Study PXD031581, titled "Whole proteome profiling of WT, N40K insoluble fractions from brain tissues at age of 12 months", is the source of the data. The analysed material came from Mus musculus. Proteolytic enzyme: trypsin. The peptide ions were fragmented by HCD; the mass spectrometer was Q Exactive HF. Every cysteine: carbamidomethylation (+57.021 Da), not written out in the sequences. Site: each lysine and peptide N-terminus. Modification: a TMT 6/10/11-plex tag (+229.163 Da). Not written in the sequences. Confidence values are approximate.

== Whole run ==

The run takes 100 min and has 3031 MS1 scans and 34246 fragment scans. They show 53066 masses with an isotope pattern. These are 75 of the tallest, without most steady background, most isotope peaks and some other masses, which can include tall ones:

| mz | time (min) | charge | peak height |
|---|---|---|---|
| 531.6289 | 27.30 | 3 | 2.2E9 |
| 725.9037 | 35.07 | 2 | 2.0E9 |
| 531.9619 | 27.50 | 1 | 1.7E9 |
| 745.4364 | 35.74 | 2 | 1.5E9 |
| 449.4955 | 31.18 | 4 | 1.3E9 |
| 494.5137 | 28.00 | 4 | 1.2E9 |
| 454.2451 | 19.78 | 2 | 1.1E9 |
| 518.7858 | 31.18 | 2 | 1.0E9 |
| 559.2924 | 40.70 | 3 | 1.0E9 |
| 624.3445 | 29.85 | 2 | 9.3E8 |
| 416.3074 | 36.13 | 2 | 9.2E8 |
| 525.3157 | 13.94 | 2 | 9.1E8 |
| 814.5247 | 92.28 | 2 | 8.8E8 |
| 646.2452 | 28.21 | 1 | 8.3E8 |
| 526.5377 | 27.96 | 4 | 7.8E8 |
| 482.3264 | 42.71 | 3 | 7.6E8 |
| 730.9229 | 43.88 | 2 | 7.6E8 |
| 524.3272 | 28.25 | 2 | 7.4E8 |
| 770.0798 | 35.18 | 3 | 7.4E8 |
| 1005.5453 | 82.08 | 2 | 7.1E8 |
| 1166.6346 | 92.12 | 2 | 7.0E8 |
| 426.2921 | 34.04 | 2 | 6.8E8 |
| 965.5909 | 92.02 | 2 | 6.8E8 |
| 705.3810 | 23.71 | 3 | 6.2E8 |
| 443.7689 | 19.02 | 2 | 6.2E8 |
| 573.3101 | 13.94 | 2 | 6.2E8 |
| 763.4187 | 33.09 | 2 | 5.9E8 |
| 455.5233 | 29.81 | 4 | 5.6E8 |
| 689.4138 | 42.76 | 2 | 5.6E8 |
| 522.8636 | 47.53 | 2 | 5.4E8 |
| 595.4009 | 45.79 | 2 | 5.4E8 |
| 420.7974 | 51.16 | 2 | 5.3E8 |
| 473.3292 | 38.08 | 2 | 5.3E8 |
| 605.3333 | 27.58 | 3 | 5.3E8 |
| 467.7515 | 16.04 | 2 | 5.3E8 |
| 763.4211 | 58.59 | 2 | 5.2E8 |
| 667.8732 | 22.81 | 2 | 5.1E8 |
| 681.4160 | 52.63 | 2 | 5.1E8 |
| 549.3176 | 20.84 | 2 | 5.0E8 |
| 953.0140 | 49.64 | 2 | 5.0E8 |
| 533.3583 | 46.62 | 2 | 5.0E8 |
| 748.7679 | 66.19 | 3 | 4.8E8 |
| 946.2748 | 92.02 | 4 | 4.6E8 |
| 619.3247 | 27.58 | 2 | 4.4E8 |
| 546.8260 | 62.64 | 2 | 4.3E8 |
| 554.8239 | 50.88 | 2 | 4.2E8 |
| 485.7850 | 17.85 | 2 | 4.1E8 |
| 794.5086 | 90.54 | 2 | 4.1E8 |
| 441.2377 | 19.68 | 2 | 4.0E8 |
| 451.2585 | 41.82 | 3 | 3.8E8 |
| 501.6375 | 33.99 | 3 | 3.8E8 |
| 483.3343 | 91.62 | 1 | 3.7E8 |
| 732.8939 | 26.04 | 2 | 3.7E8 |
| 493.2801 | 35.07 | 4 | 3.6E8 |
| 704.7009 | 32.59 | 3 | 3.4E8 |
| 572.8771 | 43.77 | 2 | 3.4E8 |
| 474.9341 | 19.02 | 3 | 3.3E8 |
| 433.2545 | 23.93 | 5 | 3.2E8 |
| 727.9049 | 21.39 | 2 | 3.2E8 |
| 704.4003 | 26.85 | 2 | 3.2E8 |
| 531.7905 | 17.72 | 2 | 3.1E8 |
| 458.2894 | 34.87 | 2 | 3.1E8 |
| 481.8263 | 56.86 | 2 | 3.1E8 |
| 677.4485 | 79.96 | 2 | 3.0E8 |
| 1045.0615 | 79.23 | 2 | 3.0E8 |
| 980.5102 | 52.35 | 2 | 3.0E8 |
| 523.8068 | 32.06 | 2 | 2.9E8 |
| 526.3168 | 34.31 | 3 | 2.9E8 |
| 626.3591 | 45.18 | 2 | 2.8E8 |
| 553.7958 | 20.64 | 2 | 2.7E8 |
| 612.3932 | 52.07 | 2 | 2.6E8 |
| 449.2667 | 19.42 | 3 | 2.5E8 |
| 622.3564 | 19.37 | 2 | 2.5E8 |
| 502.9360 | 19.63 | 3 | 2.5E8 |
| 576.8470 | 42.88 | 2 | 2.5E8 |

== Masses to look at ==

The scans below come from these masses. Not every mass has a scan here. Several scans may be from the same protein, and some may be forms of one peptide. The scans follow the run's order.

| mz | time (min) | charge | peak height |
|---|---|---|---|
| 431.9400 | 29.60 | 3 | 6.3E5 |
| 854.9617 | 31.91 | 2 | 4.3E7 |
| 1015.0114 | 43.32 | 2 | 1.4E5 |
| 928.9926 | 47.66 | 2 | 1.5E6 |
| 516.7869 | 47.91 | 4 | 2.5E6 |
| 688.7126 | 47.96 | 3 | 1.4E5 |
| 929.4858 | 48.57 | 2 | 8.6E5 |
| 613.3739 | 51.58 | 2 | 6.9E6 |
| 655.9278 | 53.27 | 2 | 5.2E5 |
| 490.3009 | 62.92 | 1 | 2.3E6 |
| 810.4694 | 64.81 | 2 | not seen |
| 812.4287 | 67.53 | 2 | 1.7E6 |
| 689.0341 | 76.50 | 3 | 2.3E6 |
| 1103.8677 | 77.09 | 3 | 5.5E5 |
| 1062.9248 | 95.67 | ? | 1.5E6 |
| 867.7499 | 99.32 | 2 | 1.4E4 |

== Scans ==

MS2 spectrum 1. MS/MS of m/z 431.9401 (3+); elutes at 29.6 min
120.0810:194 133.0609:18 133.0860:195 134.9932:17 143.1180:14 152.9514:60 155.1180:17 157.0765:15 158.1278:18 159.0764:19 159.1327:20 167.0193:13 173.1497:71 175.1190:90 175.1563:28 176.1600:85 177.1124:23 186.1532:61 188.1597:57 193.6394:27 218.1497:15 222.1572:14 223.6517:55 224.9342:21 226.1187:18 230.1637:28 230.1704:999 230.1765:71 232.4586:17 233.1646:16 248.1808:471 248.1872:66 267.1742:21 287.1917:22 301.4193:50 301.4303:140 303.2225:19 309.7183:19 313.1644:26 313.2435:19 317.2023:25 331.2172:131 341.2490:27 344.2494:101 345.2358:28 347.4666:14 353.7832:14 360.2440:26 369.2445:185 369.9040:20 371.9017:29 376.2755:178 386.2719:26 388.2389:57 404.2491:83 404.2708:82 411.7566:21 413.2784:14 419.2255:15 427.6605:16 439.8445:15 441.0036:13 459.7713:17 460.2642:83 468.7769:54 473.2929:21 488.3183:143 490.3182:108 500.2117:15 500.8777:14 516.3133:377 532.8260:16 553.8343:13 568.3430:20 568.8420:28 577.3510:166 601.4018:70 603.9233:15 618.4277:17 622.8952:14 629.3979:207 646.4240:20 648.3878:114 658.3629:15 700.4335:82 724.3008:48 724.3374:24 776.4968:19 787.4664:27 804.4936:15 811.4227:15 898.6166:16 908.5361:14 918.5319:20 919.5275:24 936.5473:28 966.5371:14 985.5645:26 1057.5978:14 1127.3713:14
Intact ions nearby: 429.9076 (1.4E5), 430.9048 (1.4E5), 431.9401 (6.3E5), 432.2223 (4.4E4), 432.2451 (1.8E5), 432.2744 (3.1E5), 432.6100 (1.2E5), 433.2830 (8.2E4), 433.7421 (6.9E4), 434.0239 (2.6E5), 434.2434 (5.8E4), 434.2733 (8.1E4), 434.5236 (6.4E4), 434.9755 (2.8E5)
Peaks accounted for: 120.0810 is imm. F | 193.6394 is b1^2 | 230.1704 is cleaved tag | 267.1742 is b2^2 | 376.2755 is y1 | 386.2719 is b1 | 419.2255 is FLAS internal | 459.7713 is b6^2 | 473.2929 is y2-NH3 | 490.3182 is y2 | 516.3133 is b2-NH3 | 577.3510 is y3 | 618.4277 is a3 | 629.3979 is b3-NH3 | 646.4240 is b3 | 648.3878 is y4 | 700.4335 is b4-NH3 | 776.4968 is a5 | 787.4664 is b5-NH3 | 804.4936 is b5 | 908.5361 is y6 | 918.5319 is b6
Top hit: RFLASNK - 99%

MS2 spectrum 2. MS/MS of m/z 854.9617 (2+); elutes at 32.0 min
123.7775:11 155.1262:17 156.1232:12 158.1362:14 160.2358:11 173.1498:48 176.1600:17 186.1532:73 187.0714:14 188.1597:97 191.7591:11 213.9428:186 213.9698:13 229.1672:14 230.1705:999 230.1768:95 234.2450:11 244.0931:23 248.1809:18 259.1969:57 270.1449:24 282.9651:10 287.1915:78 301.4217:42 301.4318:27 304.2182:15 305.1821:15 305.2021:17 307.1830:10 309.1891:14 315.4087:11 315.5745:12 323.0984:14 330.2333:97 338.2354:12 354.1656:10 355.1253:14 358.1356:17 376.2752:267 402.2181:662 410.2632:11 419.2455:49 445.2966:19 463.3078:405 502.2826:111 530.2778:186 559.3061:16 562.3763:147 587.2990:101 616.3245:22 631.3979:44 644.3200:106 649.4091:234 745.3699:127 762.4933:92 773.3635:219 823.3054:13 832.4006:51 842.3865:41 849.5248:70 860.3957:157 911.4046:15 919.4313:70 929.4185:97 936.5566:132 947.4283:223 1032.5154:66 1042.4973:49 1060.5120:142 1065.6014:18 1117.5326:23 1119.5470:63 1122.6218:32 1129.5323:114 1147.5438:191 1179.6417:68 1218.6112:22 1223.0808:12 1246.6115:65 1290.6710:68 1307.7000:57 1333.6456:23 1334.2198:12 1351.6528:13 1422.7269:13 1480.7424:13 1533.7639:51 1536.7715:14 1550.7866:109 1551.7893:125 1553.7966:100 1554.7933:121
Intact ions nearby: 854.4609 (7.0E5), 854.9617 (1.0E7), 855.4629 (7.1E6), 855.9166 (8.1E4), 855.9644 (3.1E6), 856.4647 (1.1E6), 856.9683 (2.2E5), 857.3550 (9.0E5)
Peaks accounted for: 187.0714 is GE internal | 230.1705 is cleaved tag | 244.0931 is DQ internal | 259.1969 is a1 | 287.1915 is b1 | 358.1356 is DQGG internal | 376.2752 is y1 | 402.2181 is b2 | 445.2966 is y2-H2O | 463.3078 is y2 | 502.2826 is a3 | 530.2778 is b3 | 559.3061 is a4 | 562.3763 is y3 | 587.2990 is b4 | 616.3245 is a5 | 631.3979 is y4-H2O | 644.3200 is b5 | 649.4091 is y4 | 745.3699 is a6 | 762.4933 is y5 | 773.3635 is b6 | 832.4006 is a7 | 842.3865 is b7-H2O | 849.5248 is y6 | 860.3957 is b7 | 919.4313 is a8 | 929.4185 is b8-H2O | 936.5566 is y7 | 947.4283 is b8 | 1032.5154 is a9 | 1042.4973 is b9-H2O | 1060.5120 is b9 | 1065.6014 is y8 | 1119.5470 is a10 | 1122.6218 is y9 | 1129.5323 is b10-H2O | 1147.5438 is b10 | 1179.6417 is y10 | 1218.6112 is a11 | 1246.6115 is b11 | 1290.6710 is y11-NH3 | 1307.7000 is y11 | 1333.6456 is b12 | 1422.7269 is y12
Top hit: GDQGGESSLSVSK - 99%

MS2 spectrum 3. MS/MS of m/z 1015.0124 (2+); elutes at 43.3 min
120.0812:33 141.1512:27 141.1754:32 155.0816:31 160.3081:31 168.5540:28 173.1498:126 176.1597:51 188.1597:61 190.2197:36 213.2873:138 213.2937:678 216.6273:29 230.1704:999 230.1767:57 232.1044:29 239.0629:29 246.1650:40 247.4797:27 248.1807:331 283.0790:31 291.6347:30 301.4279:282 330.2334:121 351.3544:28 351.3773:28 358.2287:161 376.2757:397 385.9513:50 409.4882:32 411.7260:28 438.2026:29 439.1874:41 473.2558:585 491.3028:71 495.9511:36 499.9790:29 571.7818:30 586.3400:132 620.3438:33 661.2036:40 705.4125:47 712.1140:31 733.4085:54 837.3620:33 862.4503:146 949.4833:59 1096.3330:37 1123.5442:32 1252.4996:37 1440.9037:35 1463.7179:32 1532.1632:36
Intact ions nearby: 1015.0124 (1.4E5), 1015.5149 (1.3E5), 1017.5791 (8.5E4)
Peaks accounted for: 120.0812 is imm. F | 230.1704 is cleaved tag | 330.2334 is a1 | 358.2287 is b1 | 376.2757 is y1 | 473.2558 is b2 | 491.3028 is y2 | 586.3400 is b3 | 620.3438 is y3 | 705.4125 is a4 | 733.4085 is b4 | 862.4503 is b5 | 949.4833 is b6 | 1123.5442 is b8
Top hit: QDLFESSSANTEDK - 99%

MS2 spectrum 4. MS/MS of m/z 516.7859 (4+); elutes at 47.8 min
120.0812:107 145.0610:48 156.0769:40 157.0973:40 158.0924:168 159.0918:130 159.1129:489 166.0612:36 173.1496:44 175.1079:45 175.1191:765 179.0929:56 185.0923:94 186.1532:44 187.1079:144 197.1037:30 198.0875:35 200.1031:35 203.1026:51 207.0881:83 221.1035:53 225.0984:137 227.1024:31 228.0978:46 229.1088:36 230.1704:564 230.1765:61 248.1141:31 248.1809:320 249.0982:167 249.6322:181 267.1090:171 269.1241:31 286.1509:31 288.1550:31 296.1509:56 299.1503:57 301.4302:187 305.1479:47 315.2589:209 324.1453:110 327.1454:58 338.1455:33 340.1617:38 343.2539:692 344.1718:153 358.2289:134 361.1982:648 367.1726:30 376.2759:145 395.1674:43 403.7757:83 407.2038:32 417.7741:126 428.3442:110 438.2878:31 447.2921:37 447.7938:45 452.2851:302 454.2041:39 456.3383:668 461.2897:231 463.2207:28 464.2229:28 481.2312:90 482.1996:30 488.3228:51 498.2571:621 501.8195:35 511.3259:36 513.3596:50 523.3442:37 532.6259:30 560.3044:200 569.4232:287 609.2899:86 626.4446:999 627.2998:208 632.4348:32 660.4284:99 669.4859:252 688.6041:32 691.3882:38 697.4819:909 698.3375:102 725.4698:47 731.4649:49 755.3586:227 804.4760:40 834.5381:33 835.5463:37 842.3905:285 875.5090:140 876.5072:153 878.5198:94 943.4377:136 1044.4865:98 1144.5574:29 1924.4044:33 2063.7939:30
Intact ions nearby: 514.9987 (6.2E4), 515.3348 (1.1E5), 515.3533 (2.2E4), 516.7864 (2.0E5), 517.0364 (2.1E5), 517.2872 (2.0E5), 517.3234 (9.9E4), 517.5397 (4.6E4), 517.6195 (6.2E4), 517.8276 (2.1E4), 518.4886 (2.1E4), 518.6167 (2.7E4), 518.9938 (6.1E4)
Peaks accounted for: 145.0610 is SG internal | 158.0924 is y1-NH3 | 159.0918 is imm. W | 159.1129 is SV-CO internal | 175.1079 is TT-CO internal | 175.1191 is y1 | 185.0923 is TT-H2O internal | 187.1079 is SV internal | 197.1037 is HS-CO internal | 203.1026 is TT internal | 207.0881 is HS-H2O internal | 225.0984 is HS internal | 230.1704 is cleaved tag | 249.0982 is EH-H2O internal | 249.6322 is y3^2 | 267.1090 is EH internal | 288.1550 is SVT internal | 296.1509 is HW-CO internal | 305.1479 is y4-H2O^2 | 315.2589 is a1 | 324.1453 is HW internal | 338.1455 is AEH internal | 343.2539 is b1 | 344.1718 is y2-NH3 | 361.1982 is y2 | 395.1674 is GAEH internal | 417.7741 is b6^2 | 428.3442 is a2 | 452.2851 is b7-H2O^2 | 456.3383 is b2 | 461.2897 is b7^2 | 463.2207 is y8-H2O^2 | 481.2312 is y3-NH3 | 498.2571 is y3 | 501.8195 is b8-H2O^2 | 569.4232 is b3 | 609.2899 is y4-H2O | 626.4446 is b4 | 627.2998 is y4 | 669.4859 is a5 | 697.4819 is b5 | 698.3375 is y5 | 755.3586 is y6 | 834.5381 is b6 | 842.3905 is y7 | 943.4377 is y8 | 1044.4865 is y9
Top hit: LILGAHSVTTSGAEHWR - 99%

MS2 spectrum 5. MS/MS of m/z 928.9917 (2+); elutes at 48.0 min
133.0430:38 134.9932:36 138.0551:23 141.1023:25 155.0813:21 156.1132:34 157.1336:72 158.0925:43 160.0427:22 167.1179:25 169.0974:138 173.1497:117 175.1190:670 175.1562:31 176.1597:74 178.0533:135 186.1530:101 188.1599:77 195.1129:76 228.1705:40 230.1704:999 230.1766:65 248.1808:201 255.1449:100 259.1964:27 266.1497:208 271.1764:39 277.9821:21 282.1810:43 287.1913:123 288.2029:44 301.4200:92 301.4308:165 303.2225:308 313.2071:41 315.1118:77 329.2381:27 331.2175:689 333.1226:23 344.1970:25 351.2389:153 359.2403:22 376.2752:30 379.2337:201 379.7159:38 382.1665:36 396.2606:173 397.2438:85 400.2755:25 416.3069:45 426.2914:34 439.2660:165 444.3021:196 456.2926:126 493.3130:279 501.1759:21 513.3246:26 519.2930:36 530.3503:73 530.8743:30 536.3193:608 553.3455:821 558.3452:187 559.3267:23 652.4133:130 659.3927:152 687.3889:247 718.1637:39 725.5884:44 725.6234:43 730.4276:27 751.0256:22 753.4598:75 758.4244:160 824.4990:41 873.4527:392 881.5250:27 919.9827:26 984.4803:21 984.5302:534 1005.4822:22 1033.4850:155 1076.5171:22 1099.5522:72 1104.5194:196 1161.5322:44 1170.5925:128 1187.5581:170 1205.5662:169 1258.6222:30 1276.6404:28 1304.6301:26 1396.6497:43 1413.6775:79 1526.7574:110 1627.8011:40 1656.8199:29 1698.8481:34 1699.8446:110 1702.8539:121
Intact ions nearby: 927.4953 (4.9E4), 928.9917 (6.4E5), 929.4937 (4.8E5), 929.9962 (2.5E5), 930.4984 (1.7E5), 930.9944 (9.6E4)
Peaks accounted for: 133.0430 is imm. C(cam) | 141.1023 is PA-CO internal | 158.0925 is y1-NH3 | 167.1179 is PP-CO internal | 169.0974 is PA internal | 175.1190 is y1 | 195.1129 is PP internal | 230.1704 is cleaved tag | 266.1497 is PPA internal | 271.1764 is y2-NH3 | 282.1810 is PAI internal | 288.2029 is y2 | 303.2225 is a1 | 315.1118 is CAT-H2O internal | 331.2175 is b1 | 333.1226 is CAT internal | 359.2403 is y3 | 379.2337 is PPAI internal | 416.3069 is a2 | 426.2914 is b2-H2O | 439.2660 is y4-NH3 | 444.3021 is b2 | 456.2926 is y4 | 530.3503 is a3 | 536.3193 is y5-NH3 | 553.3455 is y5 | 558.3452 is b3 | 652.4133 is y6 | 659.3927 is a4 | 687.3889 is b4 | 730.4276 is a5 | 753.4598 is y7 | 758.4244 is b5 | 824.4990 is y8 | 873.4527 is b6 | 919.9827 is p-H2O^2 | 984.5302 is y9 | 1005.4822 is a7 | 1033.4850 is b7 | 1076.5171 is a8 | 1099.5522 is y10 | 1104.5194 is b8 | 1170.5925 is y11 | 1187.5581 is b9-H2O | 1205.5662 is b9 | 1276.6404 is a10 | 1304.6301 is b10 | 1396.6497 is y13-NH3 | 1413.6775 is y13 | 1526.7574 is y14
Top hit: TLNEADCATVPPAIR - 99%

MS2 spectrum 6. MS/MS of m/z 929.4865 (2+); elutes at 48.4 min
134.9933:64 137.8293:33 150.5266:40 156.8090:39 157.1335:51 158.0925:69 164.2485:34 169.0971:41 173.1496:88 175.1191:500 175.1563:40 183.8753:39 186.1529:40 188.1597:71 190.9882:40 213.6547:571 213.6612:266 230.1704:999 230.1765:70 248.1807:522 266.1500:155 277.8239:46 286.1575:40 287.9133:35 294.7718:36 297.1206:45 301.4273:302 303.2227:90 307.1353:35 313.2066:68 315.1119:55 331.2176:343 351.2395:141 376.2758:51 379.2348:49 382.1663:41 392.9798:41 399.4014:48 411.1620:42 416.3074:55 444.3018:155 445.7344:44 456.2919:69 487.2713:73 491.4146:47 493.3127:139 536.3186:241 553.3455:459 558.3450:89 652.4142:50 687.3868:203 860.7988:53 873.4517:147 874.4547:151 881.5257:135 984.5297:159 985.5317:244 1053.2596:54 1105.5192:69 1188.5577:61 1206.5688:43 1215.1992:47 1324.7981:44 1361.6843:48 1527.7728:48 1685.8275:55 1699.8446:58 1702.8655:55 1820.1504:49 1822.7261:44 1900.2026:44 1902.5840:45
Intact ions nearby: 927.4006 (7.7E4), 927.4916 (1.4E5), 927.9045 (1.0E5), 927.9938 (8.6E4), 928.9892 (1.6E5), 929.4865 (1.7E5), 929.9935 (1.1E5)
Peaks accounted for: 158.0925 is y1-NH3 | 175.1191 is y1 | 230.1704 is cleaved tag | 266.1500 is PPA internal | 303.2227 is a1 | 331.2176 is b1 | 379.2348 is PPAI internal | 416.3074 is a2 | 444.3018 is b2 | 456.2919 is y4 | 536.3186 is y5-NH3 | 553.3455 is y5 | 558.3450 is b3 | 652.4142 is y6 | 687.3868 is b4 | 873.4517 is b6 | 874.4547 is b6 isotope | 984.5297 is y9 | 985.5317 is y9 isotope
Top hit: TLNEADCATVPPAIR as its M+1 isotope - 70%

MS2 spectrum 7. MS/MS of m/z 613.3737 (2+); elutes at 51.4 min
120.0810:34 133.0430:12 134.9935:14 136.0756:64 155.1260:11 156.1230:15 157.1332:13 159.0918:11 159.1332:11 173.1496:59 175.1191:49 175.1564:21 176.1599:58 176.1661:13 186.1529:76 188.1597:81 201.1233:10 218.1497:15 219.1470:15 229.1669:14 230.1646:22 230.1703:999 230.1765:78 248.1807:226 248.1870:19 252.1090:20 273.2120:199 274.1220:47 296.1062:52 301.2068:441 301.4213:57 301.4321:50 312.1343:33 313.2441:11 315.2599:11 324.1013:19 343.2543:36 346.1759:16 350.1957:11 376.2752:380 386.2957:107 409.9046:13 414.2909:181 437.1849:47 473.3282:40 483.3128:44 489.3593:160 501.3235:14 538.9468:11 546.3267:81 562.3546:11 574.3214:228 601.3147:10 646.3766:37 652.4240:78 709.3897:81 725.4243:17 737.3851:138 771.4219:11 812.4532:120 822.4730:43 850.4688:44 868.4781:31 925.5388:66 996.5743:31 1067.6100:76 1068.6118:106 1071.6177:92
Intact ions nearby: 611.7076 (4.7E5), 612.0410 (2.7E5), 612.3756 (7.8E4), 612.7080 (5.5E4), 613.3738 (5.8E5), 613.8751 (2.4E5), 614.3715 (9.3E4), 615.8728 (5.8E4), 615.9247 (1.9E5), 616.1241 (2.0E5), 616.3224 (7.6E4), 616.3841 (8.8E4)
Peaks accounted for: none
Top hit: not identified

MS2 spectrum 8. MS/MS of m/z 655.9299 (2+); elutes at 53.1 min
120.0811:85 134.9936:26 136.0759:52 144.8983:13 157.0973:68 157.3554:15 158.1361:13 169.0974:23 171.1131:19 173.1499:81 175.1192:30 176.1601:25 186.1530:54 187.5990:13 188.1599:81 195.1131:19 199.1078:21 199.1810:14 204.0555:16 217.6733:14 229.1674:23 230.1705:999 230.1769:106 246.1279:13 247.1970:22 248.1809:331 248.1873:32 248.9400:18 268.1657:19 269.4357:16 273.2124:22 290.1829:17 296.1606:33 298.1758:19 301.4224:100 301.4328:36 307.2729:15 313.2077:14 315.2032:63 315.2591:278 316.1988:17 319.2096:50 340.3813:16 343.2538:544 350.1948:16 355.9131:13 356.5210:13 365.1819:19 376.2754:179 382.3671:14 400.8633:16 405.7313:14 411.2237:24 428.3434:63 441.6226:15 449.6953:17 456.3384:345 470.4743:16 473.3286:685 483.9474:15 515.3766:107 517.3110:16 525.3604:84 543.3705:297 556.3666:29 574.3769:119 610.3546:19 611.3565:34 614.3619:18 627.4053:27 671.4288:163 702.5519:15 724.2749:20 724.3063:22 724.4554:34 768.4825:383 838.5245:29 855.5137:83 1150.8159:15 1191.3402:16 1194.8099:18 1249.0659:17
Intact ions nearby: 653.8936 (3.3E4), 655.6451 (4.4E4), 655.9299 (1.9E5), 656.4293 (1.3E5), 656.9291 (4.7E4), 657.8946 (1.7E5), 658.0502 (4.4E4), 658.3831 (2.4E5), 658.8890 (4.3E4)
Peaks accounted for: 171.1131 is PT-CO internal | 195.1131 is PP internal | 199.1078 is PT internal | 230.1705 is cleaved tag | 296.1606 is PPT internal | 298.1758 is LSP internal | 315.2591 is a1 | 343.2538 is b1 | 376.2754 is y1 | 428.3434 is a2 | 456.3384 is b2 | 473.3286 is y2 | 515.3766 is a3 | 525.3604 is b3-H2O | 543.3705 is b3 | 556.3666 is y3-H2O | 574.3769 is y3 | 671.4288 is y4 | 768.4825 is y5 | 838.5245 is b6 | 855.5137 is y6
Top hit: LLSPPTPK - 99%

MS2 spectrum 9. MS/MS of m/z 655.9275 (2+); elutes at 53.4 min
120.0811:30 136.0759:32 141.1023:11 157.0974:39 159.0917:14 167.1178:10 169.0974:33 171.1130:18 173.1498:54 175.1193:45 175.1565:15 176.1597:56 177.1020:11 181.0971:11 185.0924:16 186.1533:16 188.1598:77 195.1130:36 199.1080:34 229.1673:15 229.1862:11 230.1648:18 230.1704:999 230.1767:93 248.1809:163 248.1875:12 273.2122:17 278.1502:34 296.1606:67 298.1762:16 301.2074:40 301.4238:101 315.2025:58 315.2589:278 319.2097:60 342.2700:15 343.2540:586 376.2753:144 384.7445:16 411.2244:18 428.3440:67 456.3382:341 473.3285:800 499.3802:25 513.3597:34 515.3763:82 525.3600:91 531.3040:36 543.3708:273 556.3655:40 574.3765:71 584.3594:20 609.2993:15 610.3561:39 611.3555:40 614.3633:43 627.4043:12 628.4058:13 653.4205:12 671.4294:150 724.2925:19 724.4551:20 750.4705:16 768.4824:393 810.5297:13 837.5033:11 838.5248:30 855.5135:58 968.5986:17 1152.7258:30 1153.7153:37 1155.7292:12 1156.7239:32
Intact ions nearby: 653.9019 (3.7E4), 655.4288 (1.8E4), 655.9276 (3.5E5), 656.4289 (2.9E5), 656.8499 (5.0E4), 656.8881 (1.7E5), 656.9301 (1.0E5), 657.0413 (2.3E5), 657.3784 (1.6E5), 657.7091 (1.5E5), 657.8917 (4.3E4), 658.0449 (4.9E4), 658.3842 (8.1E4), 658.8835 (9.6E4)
The same precursor as scan 8 and at about the same time. Shared peaks include that scan's b3, b6, y1, y2, y3, y4, y5 and y6.
Peaks accounted for: 157.0974 is SP-CO internal | 167.1178 is PP-CO internal | 171.1130 is PT-CO internal | 181.0971 is PT-H2O internal | 185.0924 is SP internal | 195.1130 is PP internal | 199.1080 is PT internal | 230.1704 is cleaved tag | 278.1502 is PPT-H2O internal | 296.1606 is PPT internal | 298.1762 is LSP internal | 315.2589 is a1 | 343.2540 is b1 | 376.2753 is y1 | 384.7445 is y5^2 | 428.3440 is a2 | 456.3382 is b2 | 473.3285 is y2 | 515.3763 is a3 | 525.3600 is b3-H2O | 543.3708 is b3 | 556.3655 is y3-H2O | 574.3765 is y3 | 653.4205 is y4-H2O | 671.4294 is y4 | 750.4705 is y5-H2O | 768.4824 is y5 | 810.5297 is a6 | 837.5033 is y6-H2O | 838.5248 is b6 | 855.5135 is y6 | 968.5986 is y7
Top hit: LLSPPTPK - 99%

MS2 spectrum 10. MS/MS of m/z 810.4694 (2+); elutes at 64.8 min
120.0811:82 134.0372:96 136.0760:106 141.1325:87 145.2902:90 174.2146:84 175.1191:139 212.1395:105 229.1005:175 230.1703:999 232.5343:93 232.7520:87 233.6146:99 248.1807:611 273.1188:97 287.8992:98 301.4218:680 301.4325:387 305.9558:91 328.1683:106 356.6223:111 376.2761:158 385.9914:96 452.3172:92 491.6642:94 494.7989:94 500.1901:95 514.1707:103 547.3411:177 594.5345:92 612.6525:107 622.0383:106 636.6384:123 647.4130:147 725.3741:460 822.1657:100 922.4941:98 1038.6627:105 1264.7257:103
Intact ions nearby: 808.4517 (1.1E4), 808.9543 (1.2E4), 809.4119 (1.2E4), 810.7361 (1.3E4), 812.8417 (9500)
Peaks accounted for: none
Top hit: unassigned

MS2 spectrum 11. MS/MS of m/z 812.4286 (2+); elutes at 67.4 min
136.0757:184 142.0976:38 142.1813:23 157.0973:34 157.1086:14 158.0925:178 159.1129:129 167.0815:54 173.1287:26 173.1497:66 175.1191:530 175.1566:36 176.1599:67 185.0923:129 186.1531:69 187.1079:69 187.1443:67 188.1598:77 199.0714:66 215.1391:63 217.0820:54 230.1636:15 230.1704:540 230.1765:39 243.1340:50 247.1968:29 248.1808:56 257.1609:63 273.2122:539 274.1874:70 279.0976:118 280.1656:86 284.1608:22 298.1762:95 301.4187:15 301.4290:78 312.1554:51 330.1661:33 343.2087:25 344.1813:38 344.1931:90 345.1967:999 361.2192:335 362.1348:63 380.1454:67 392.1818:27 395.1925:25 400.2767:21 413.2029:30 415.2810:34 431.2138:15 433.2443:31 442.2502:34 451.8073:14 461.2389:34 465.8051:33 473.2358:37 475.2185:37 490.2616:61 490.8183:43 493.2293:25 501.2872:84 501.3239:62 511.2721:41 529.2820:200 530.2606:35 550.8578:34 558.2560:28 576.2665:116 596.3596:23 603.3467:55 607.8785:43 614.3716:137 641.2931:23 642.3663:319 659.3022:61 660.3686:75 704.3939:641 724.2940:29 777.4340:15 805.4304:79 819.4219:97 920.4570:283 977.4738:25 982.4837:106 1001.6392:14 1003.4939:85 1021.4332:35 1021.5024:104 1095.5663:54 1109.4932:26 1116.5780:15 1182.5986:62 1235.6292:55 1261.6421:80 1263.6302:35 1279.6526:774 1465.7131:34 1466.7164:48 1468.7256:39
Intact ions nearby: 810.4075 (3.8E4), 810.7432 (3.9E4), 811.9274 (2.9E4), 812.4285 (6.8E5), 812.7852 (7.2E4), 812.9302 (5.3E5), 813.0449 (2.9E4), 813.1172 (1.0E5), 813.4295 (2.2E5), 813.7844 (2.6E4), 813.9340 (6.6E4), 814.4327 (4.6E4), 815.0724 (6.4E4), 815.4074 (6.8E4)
Peaks accounted for: 136.0757 is imm. Y | 157.0973 is PS-CO internal | 157.1086 is y1-H2O | 158.0925 is y1-NH3 | 159.1129 is SV-CO internal | 167.0815 is PS-H2O internal | 175.1191 is y1 | 185.0923 is PS internal | 187.1079 is SV internal | 187.1443 is TL-CO internal | 199.0714 is DT-H2O internal | 215.1391 is TL internal | 217.0820 is DT internal | 230.1704 is cleaved tag | 243.1340 is LE internal | 257.1609 is y2-NH3 | 274.1874 is y2 | 279.0976 is YD internal | 280.1656 is PSI-H2O internal | 298.1762 is PSI internal | 312.1554 is DTL-H2O internal | 330.1661 is DTL internal | 343.2087 is y3-H2O | 344.1813 is TLE internal | 344.1931 is y3-NH3 | 345.1967 is b1 | 361.2192 is y3 | 362.1348 is YDT-H2O internal | 380.1454 is YDT internal | 392.1818 is IYD internal | 431.2138 is TLES internal | 442.2502 is b2 | 461.2389 is PSIY internal | 473.2358 is y4-NH3 | 490.2616 is y4 | 493.2293 is IYDT internal | 501.2872 is a3 | 511.2721 is b3-H2O | 529.2820 is b3 | 576.2665 is PSIYD internal | 603.3467 is y5 | 614.3716 is a4 | 642.3663 is b4 | 704.3939 is y6 | 777.4340 is a5 | 805.4304 is b5 | 819.4219 is y7 | 920.4570 is b6 | 982.4837 is y8 | 1003.4939 is b7-H2O | 1021.5024 is b7 | 1095.5663 is y9 | 1116.5780 is b8-H2O | 1182.5986 is y10 | 1235.6292 is a9 | 1261.6421 is y11-H2O | 1263.6302 is b9 | 1279.6526 is y11
Top hit: DPSIYDTLESVR - 99%

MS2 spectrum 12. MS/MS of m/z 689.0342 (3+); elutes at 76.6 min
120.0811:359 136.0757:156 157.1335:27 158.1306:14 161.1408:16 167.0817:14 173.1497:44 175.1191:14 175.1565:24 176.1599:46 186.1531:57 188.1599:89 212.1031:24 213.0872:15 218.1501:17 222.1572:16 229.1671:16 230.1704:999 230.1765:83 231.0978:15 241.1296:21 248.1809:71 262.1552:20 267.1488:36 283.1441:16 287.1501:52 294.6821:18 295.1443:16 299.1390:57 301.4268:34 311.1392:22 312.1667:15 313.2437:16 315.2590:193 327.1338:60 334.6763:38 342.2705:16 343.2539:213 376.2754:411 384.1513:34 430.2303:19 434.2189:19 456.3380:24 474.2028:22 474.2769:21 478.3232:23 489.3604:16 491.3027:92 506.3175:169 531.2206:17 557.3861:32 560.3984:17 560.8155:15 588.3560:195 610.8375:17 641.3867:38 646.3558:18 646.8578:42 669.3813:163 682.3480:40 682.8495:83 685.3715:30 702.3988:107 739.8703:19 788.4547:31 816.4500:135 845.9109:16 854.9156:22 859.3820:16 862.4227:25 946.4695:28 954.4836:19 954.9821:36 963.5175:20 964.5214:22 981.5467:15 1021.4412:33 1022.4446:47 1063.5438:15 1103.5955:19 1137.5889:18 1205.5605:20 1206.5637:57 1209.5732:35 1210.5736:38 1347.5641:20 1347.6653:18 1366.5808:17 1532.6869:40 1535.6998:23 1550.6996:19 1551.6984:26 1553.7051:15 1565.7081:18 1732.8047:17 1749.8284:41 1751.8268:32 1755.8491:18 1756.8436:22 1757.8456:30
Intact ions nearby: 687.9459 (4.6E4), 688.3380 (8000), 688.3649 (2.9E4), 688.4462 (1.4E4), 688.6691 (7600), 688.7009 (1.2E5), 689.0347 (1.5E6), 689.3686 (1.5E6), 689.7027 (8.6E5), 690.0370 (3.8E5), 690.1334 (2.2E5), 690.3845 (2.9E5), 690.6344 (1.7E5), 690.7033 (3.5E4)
Peaks accounted for: 120.0811 is imm. F | 136.0757 is imm. Y | 212.1031 is NP internal | 213.0872 is PD internal | 230.1704 is cleaved tag | 267.1488 is FF-CO internal | 283.1441 is YF-CO internal | 294.6821 is y3^2 | 295.1443 is FF internal | 299.1390 is YY-CO internal | 311.1392 is YF internal | 315.2590 is a1 | 327.1338 is YY internal | 343.2539 is b1 | 376.2754 is y1 | 474.2028 is YYF internal | 474.2769 is y2-NH3 | 478.3232 is a2 | 491.3027 is y2 | 506.3175 is b2 | 588.3560 is y3 | 641.3867 is a3 | 669.3813 is b3 | 682.3480 is b8^2 | 685.3715 is y4-NH3 | 702.3988 is y4 | 788.4547 is a4 | 816.4500 is b4 | 946.4695 is y6 | 963.5175 is b5 | 964.5214 is b5 isotope
Top hit: IYYFFREDNPDK - 99%

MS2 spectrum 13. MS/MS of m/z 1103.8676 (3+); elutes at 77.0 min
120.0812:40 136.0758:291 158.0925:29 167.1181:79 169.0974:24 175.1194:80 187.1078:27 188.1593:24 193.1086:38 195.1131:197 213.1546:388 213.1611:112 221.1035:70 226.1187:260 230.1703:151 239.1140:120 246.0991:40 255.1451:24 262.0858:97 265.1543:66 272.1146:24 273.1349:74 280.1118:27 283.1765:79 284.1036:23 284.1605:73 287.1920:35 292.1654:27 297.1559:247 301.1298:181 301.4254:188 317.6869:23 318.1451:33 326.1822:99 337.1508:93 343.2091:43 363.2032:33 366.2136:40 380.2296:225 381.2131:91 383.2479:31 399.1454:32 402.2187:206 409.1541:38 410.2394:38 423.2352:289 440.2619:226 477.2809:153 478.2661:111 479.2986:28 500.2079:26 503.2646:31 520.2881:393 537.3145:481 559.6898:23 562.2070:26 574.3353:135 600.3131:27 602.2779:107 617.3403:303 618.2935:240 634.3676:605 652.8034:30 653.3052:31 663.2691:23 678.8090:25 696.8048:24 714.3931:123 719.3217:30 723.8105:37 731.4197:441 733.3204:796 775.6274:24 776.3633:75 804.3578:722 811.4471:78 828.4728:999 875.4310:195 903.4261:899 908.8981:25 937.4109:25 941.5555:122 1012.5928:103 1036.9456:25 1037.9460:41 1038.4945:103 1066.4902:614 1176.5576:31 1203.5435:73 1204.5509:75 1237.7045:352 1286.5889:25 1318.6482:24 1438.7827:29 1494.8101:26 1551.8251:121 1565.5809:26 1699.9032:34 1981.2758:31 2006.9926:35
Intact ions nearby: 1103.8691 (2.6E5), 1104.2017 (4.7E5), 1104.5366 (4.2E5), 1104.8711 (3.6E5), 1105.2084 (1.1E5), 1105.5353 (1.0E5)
Peaks accounted for: 120.0812 is imm. F | 136.0758 is imm. Y | 158.0925 is y1-NH3 | 167.1181 is PP-CO internal | 169.0974 is PA internal | 175.1194 is y1 | 195.1131 is PP internal | 221.1035 is HT-H2O internal | 226.1187 is PQ internal | 230.1703 is cleaved tag | 239.1140 is HT internal | 262.0858 is TC internal | 273.1349 is YH-CO internal | 287.1920 is b1 | 292.1654 is PPP internal | 297.1559 is PQA internal | 301.1298 is YH internal | 317.6869 is y6^2 | 326.1822 is y3-NH3 | 343.2091 is y3 | 363.2032 is PPPA internal | 366.2136 is y7^2 | 399.1454 is HTC internal | 402.2187 is b2 | 409.1541 is TCF internal | 410.2394 is PQAL internal | 423.2352 is y4-NH3 | 440.2619 is y4 | 503.2646 is b3 | 520.2881 is y5-NH3 | 537.3145 is y5 | 562.2070 is YHTC internal | 602.2779 is b9^2 | 617.3403 is y6-NH3 | 618.2935 is b4 | 634.3676 is y6 | 652.8034 is b10^2 | 653.3052 is b10^2 isotope | 714.3931 is y7-NH3 | 723.8105 is b11-H2O^2 | 731.4197 is y7 | 733.3204 is b5 | 776.3633 is a6 | 804.3578 is b6 | 811.4471 is y8-NH3 | 828.4728 is y8 | 875.4310 is a7 | 903.4261 is b7 | 941.5555 is y9 | 1012.5928 is y10 | 1036.9456 is b17^2 | 1038.4945 is a8 | 1066.4902 is b8 | 1203.5435 is b9 | 1204.5509 is b9 isotope | 1237.7045 is y12 | 1286.5889 is b10-H2O | 1494.8101 is y15 | 1551.8251 is y16
Top hit: GDTDDAVYHTCFFGGAEPQALPPPPPPAR - 99%

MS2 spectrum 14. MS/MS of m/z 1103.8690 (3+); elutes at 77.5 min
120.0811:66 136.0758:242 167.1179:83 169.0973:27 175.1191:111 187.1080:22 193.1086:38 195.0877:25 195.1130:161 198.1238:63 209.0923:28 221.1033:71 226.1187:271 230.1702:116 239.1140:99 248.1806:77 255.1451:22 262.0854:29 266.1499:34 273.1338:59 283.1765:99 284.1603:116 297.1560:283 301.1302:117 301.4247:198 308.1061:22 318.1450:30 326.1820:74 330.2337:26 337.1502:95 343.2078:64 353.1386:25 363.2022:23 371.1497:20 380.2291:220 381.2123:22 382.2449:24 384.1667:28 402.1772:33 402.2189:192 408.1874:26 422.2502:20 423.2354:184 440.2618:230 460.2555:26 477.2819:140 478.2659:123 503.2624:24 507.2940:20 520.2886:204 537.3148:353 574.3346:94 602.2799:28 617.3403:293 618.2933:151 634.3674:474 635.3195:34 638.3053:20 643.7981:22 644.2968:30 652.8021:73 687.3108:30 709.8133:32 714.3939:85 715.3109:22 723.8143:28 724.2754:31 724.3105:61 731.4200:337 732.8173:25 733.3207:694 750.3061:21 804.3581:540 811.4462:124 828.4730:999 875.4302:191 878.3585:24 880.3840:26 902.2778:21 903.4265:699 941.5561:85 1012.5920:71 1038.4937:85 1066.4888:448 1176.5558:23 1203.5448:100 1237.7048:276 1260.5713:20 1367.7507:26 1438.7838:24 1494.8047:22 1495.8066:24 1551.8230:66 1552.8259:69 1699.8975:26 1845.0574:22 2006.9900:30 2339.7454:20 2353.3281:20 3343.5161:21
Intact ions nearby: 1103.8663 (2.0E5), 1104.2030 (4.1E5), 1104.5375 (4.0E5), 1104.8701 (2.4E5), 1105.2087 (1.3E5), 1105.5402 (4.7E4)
Same precursor as scan 13. The peaks in common include scan 13's y6, y7, y8, y9, y10, y12, y15 and y16.
Peaks accounted for: 120.0811 is imm. F | 136.0758 is imm. Y | 167.1179 is PP-CO internal | 169.0973 is PA internal | 175.1191 is y1 | 195.1130 is PP internal | 198.1238 is PQ-CO internal | 221.1033 is HT-H2O internal | 226.1187 is PQ internal | 230.1702 is cleaved tag | 239.1140 is HT internal | 262.0854 is TC internal | 266.1499 is PPA internal | 273.1338 is YH-CO internal | 297.1560 is PQA internal | 301.1302 is YH internal | 308.1061 is CF internal | 326.1820 is y3-NH3 | 343.2078 is y3 | 363.2022 is PPPA internal | 384.1667 is YHT-H2O internal | 402.1772 is YHT internal | 402.2189 is b2 | 422.2502 is y4-H2O | 423.2354 is y4-NH3 | 440.2618 is y4 | 460.2555 is PPPPA internal | 503.2624 is b3 | 507.2940 is PQALP internal | 520.2886 is y5-NH3 | 537.3148 is y5 | 602.2799 is b9^2 | 617.3403 is y6-NH3 | 618.2933 is b4 | 634.3674 is y6 | 643.7981 is b10-H2O^2 | 644.2968 is b10-H2O^2 isotope | 652.8021 is b10^2 | 714.3939 is y7-NH3 | 715.3109 is b5-H2O | 723.8143 is b11-H2O^2 | 731.4200 is y7 | 732.8173 is b11^2 | 733.3207 is b5 | 804.3581 is b6 | 811.4462 is y8-NH3 | 828.4730 is y8 | 875.4302 is a7 | 903.4265 is b7 | 941.5561 is y9 | 1012.5920 is y10 | 1038.4937 is a8 | 1066.4888 is b8 | 1203.5448 is b9 | 1237.7048 is y12 | 1494.8047 is y15 | 1495.8066 is y15 isotope | 1551.8230 is y16 | 1552.8259 is y16 isotope
Top hit: GDTDDAVYHTCFFGGAEPQALPPPPPPAR - 99%

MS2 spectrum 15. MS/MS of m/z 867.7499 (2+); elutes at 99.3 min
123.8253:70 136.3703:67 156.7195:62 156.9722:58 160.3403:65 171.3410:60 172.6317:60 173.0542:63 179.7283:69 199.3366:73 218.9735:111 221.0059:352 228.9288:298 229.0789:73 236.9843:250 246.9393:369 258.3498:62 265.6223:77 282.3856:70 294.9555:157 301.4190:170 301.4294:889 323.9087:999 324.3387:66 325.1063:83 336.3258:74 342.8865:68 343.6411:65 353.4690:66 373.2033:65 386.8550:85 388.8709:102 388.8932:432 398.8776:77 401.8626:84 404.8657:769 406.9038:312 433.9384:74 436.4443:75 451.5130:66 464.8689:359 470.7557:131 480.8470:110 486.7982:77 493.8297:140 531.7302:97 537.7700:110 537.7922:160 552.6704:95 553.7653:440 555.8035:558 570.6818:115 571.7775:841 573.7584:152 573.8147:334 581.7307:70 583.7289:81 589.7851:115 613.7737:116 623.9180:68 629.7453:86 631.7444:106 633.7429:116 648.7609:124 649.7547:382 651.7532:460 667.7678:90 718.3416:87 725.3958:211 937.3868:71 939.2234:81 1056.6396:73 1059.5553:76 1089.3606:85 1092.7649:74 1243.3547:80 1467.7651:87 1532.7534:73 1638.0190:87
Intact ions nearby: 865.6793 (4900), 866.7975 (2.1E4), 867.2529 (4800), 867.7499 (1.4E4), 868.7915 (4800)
Peaks accounted for: none
Top hit: no confident match

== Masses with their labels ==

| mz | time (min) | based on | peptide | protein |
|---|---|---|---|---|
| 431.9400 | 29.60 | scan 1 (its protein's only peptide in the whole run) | RFLASNK | Faf1 (or a close relative) (rests on one peptide) |
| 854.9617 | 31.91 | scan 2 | GDQGGESSLSVSK | Sema7a |
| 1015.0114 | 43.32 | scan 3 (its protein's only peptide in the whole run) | QDLFESSSANTEDK | Ppp6r3 (rests on one peptide) |
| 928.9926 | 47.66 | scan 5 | TLNEADCATVPPAIR | Sdha |
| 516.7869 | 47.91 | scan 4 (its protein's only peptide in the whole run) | LILGAHSVTTSGAEHWR | Syt11 (rests on one peptide) |
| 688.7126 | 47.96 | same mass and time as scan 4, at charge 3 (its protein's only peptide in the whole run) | LILGAHSVTTSGAEHWR | Syt11 (rests on one peptide) |
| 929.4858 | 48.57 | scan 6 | TLNEADCATVPPAIR as its M+1 isotope (uncertain) | Sdha, if the peptide is right |
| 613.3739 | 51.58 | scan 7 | no label | - |
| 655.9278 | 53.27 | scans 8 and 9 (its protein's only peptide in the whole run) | LLSPPTPK | Nop53 (rests on one peptide) |
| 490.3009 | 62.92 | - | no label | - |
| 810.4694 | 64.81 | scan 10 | no label | - |
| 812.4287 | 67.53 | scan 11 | DPSIYDTLESVR | Tamalin |
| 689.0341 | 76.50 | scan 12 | IYYFFREDNPDK | Sema7a |
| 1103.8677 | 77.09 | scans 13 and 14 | GDTDDAVYHTCFFGGAEPQALPPPPPPAR | Tamalin |
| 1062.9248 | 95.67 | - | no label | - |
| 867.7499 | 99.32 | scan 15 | no label | - |

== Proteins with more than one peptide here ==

- Scans 2 and 12: 2 peptides of Semaphorin-7A (Sema7a, Q9QUR8). These scans cover residues 238-249 and 266-278 of its 664 residues.
- Scans 11, 13 and 14: 2 peptides of General receptor for phosphoinositides 1-associated scaffold protein (Tamalin, Q9JJA9). These scans cover residues 232-243 and 277-305 of its 392 residues.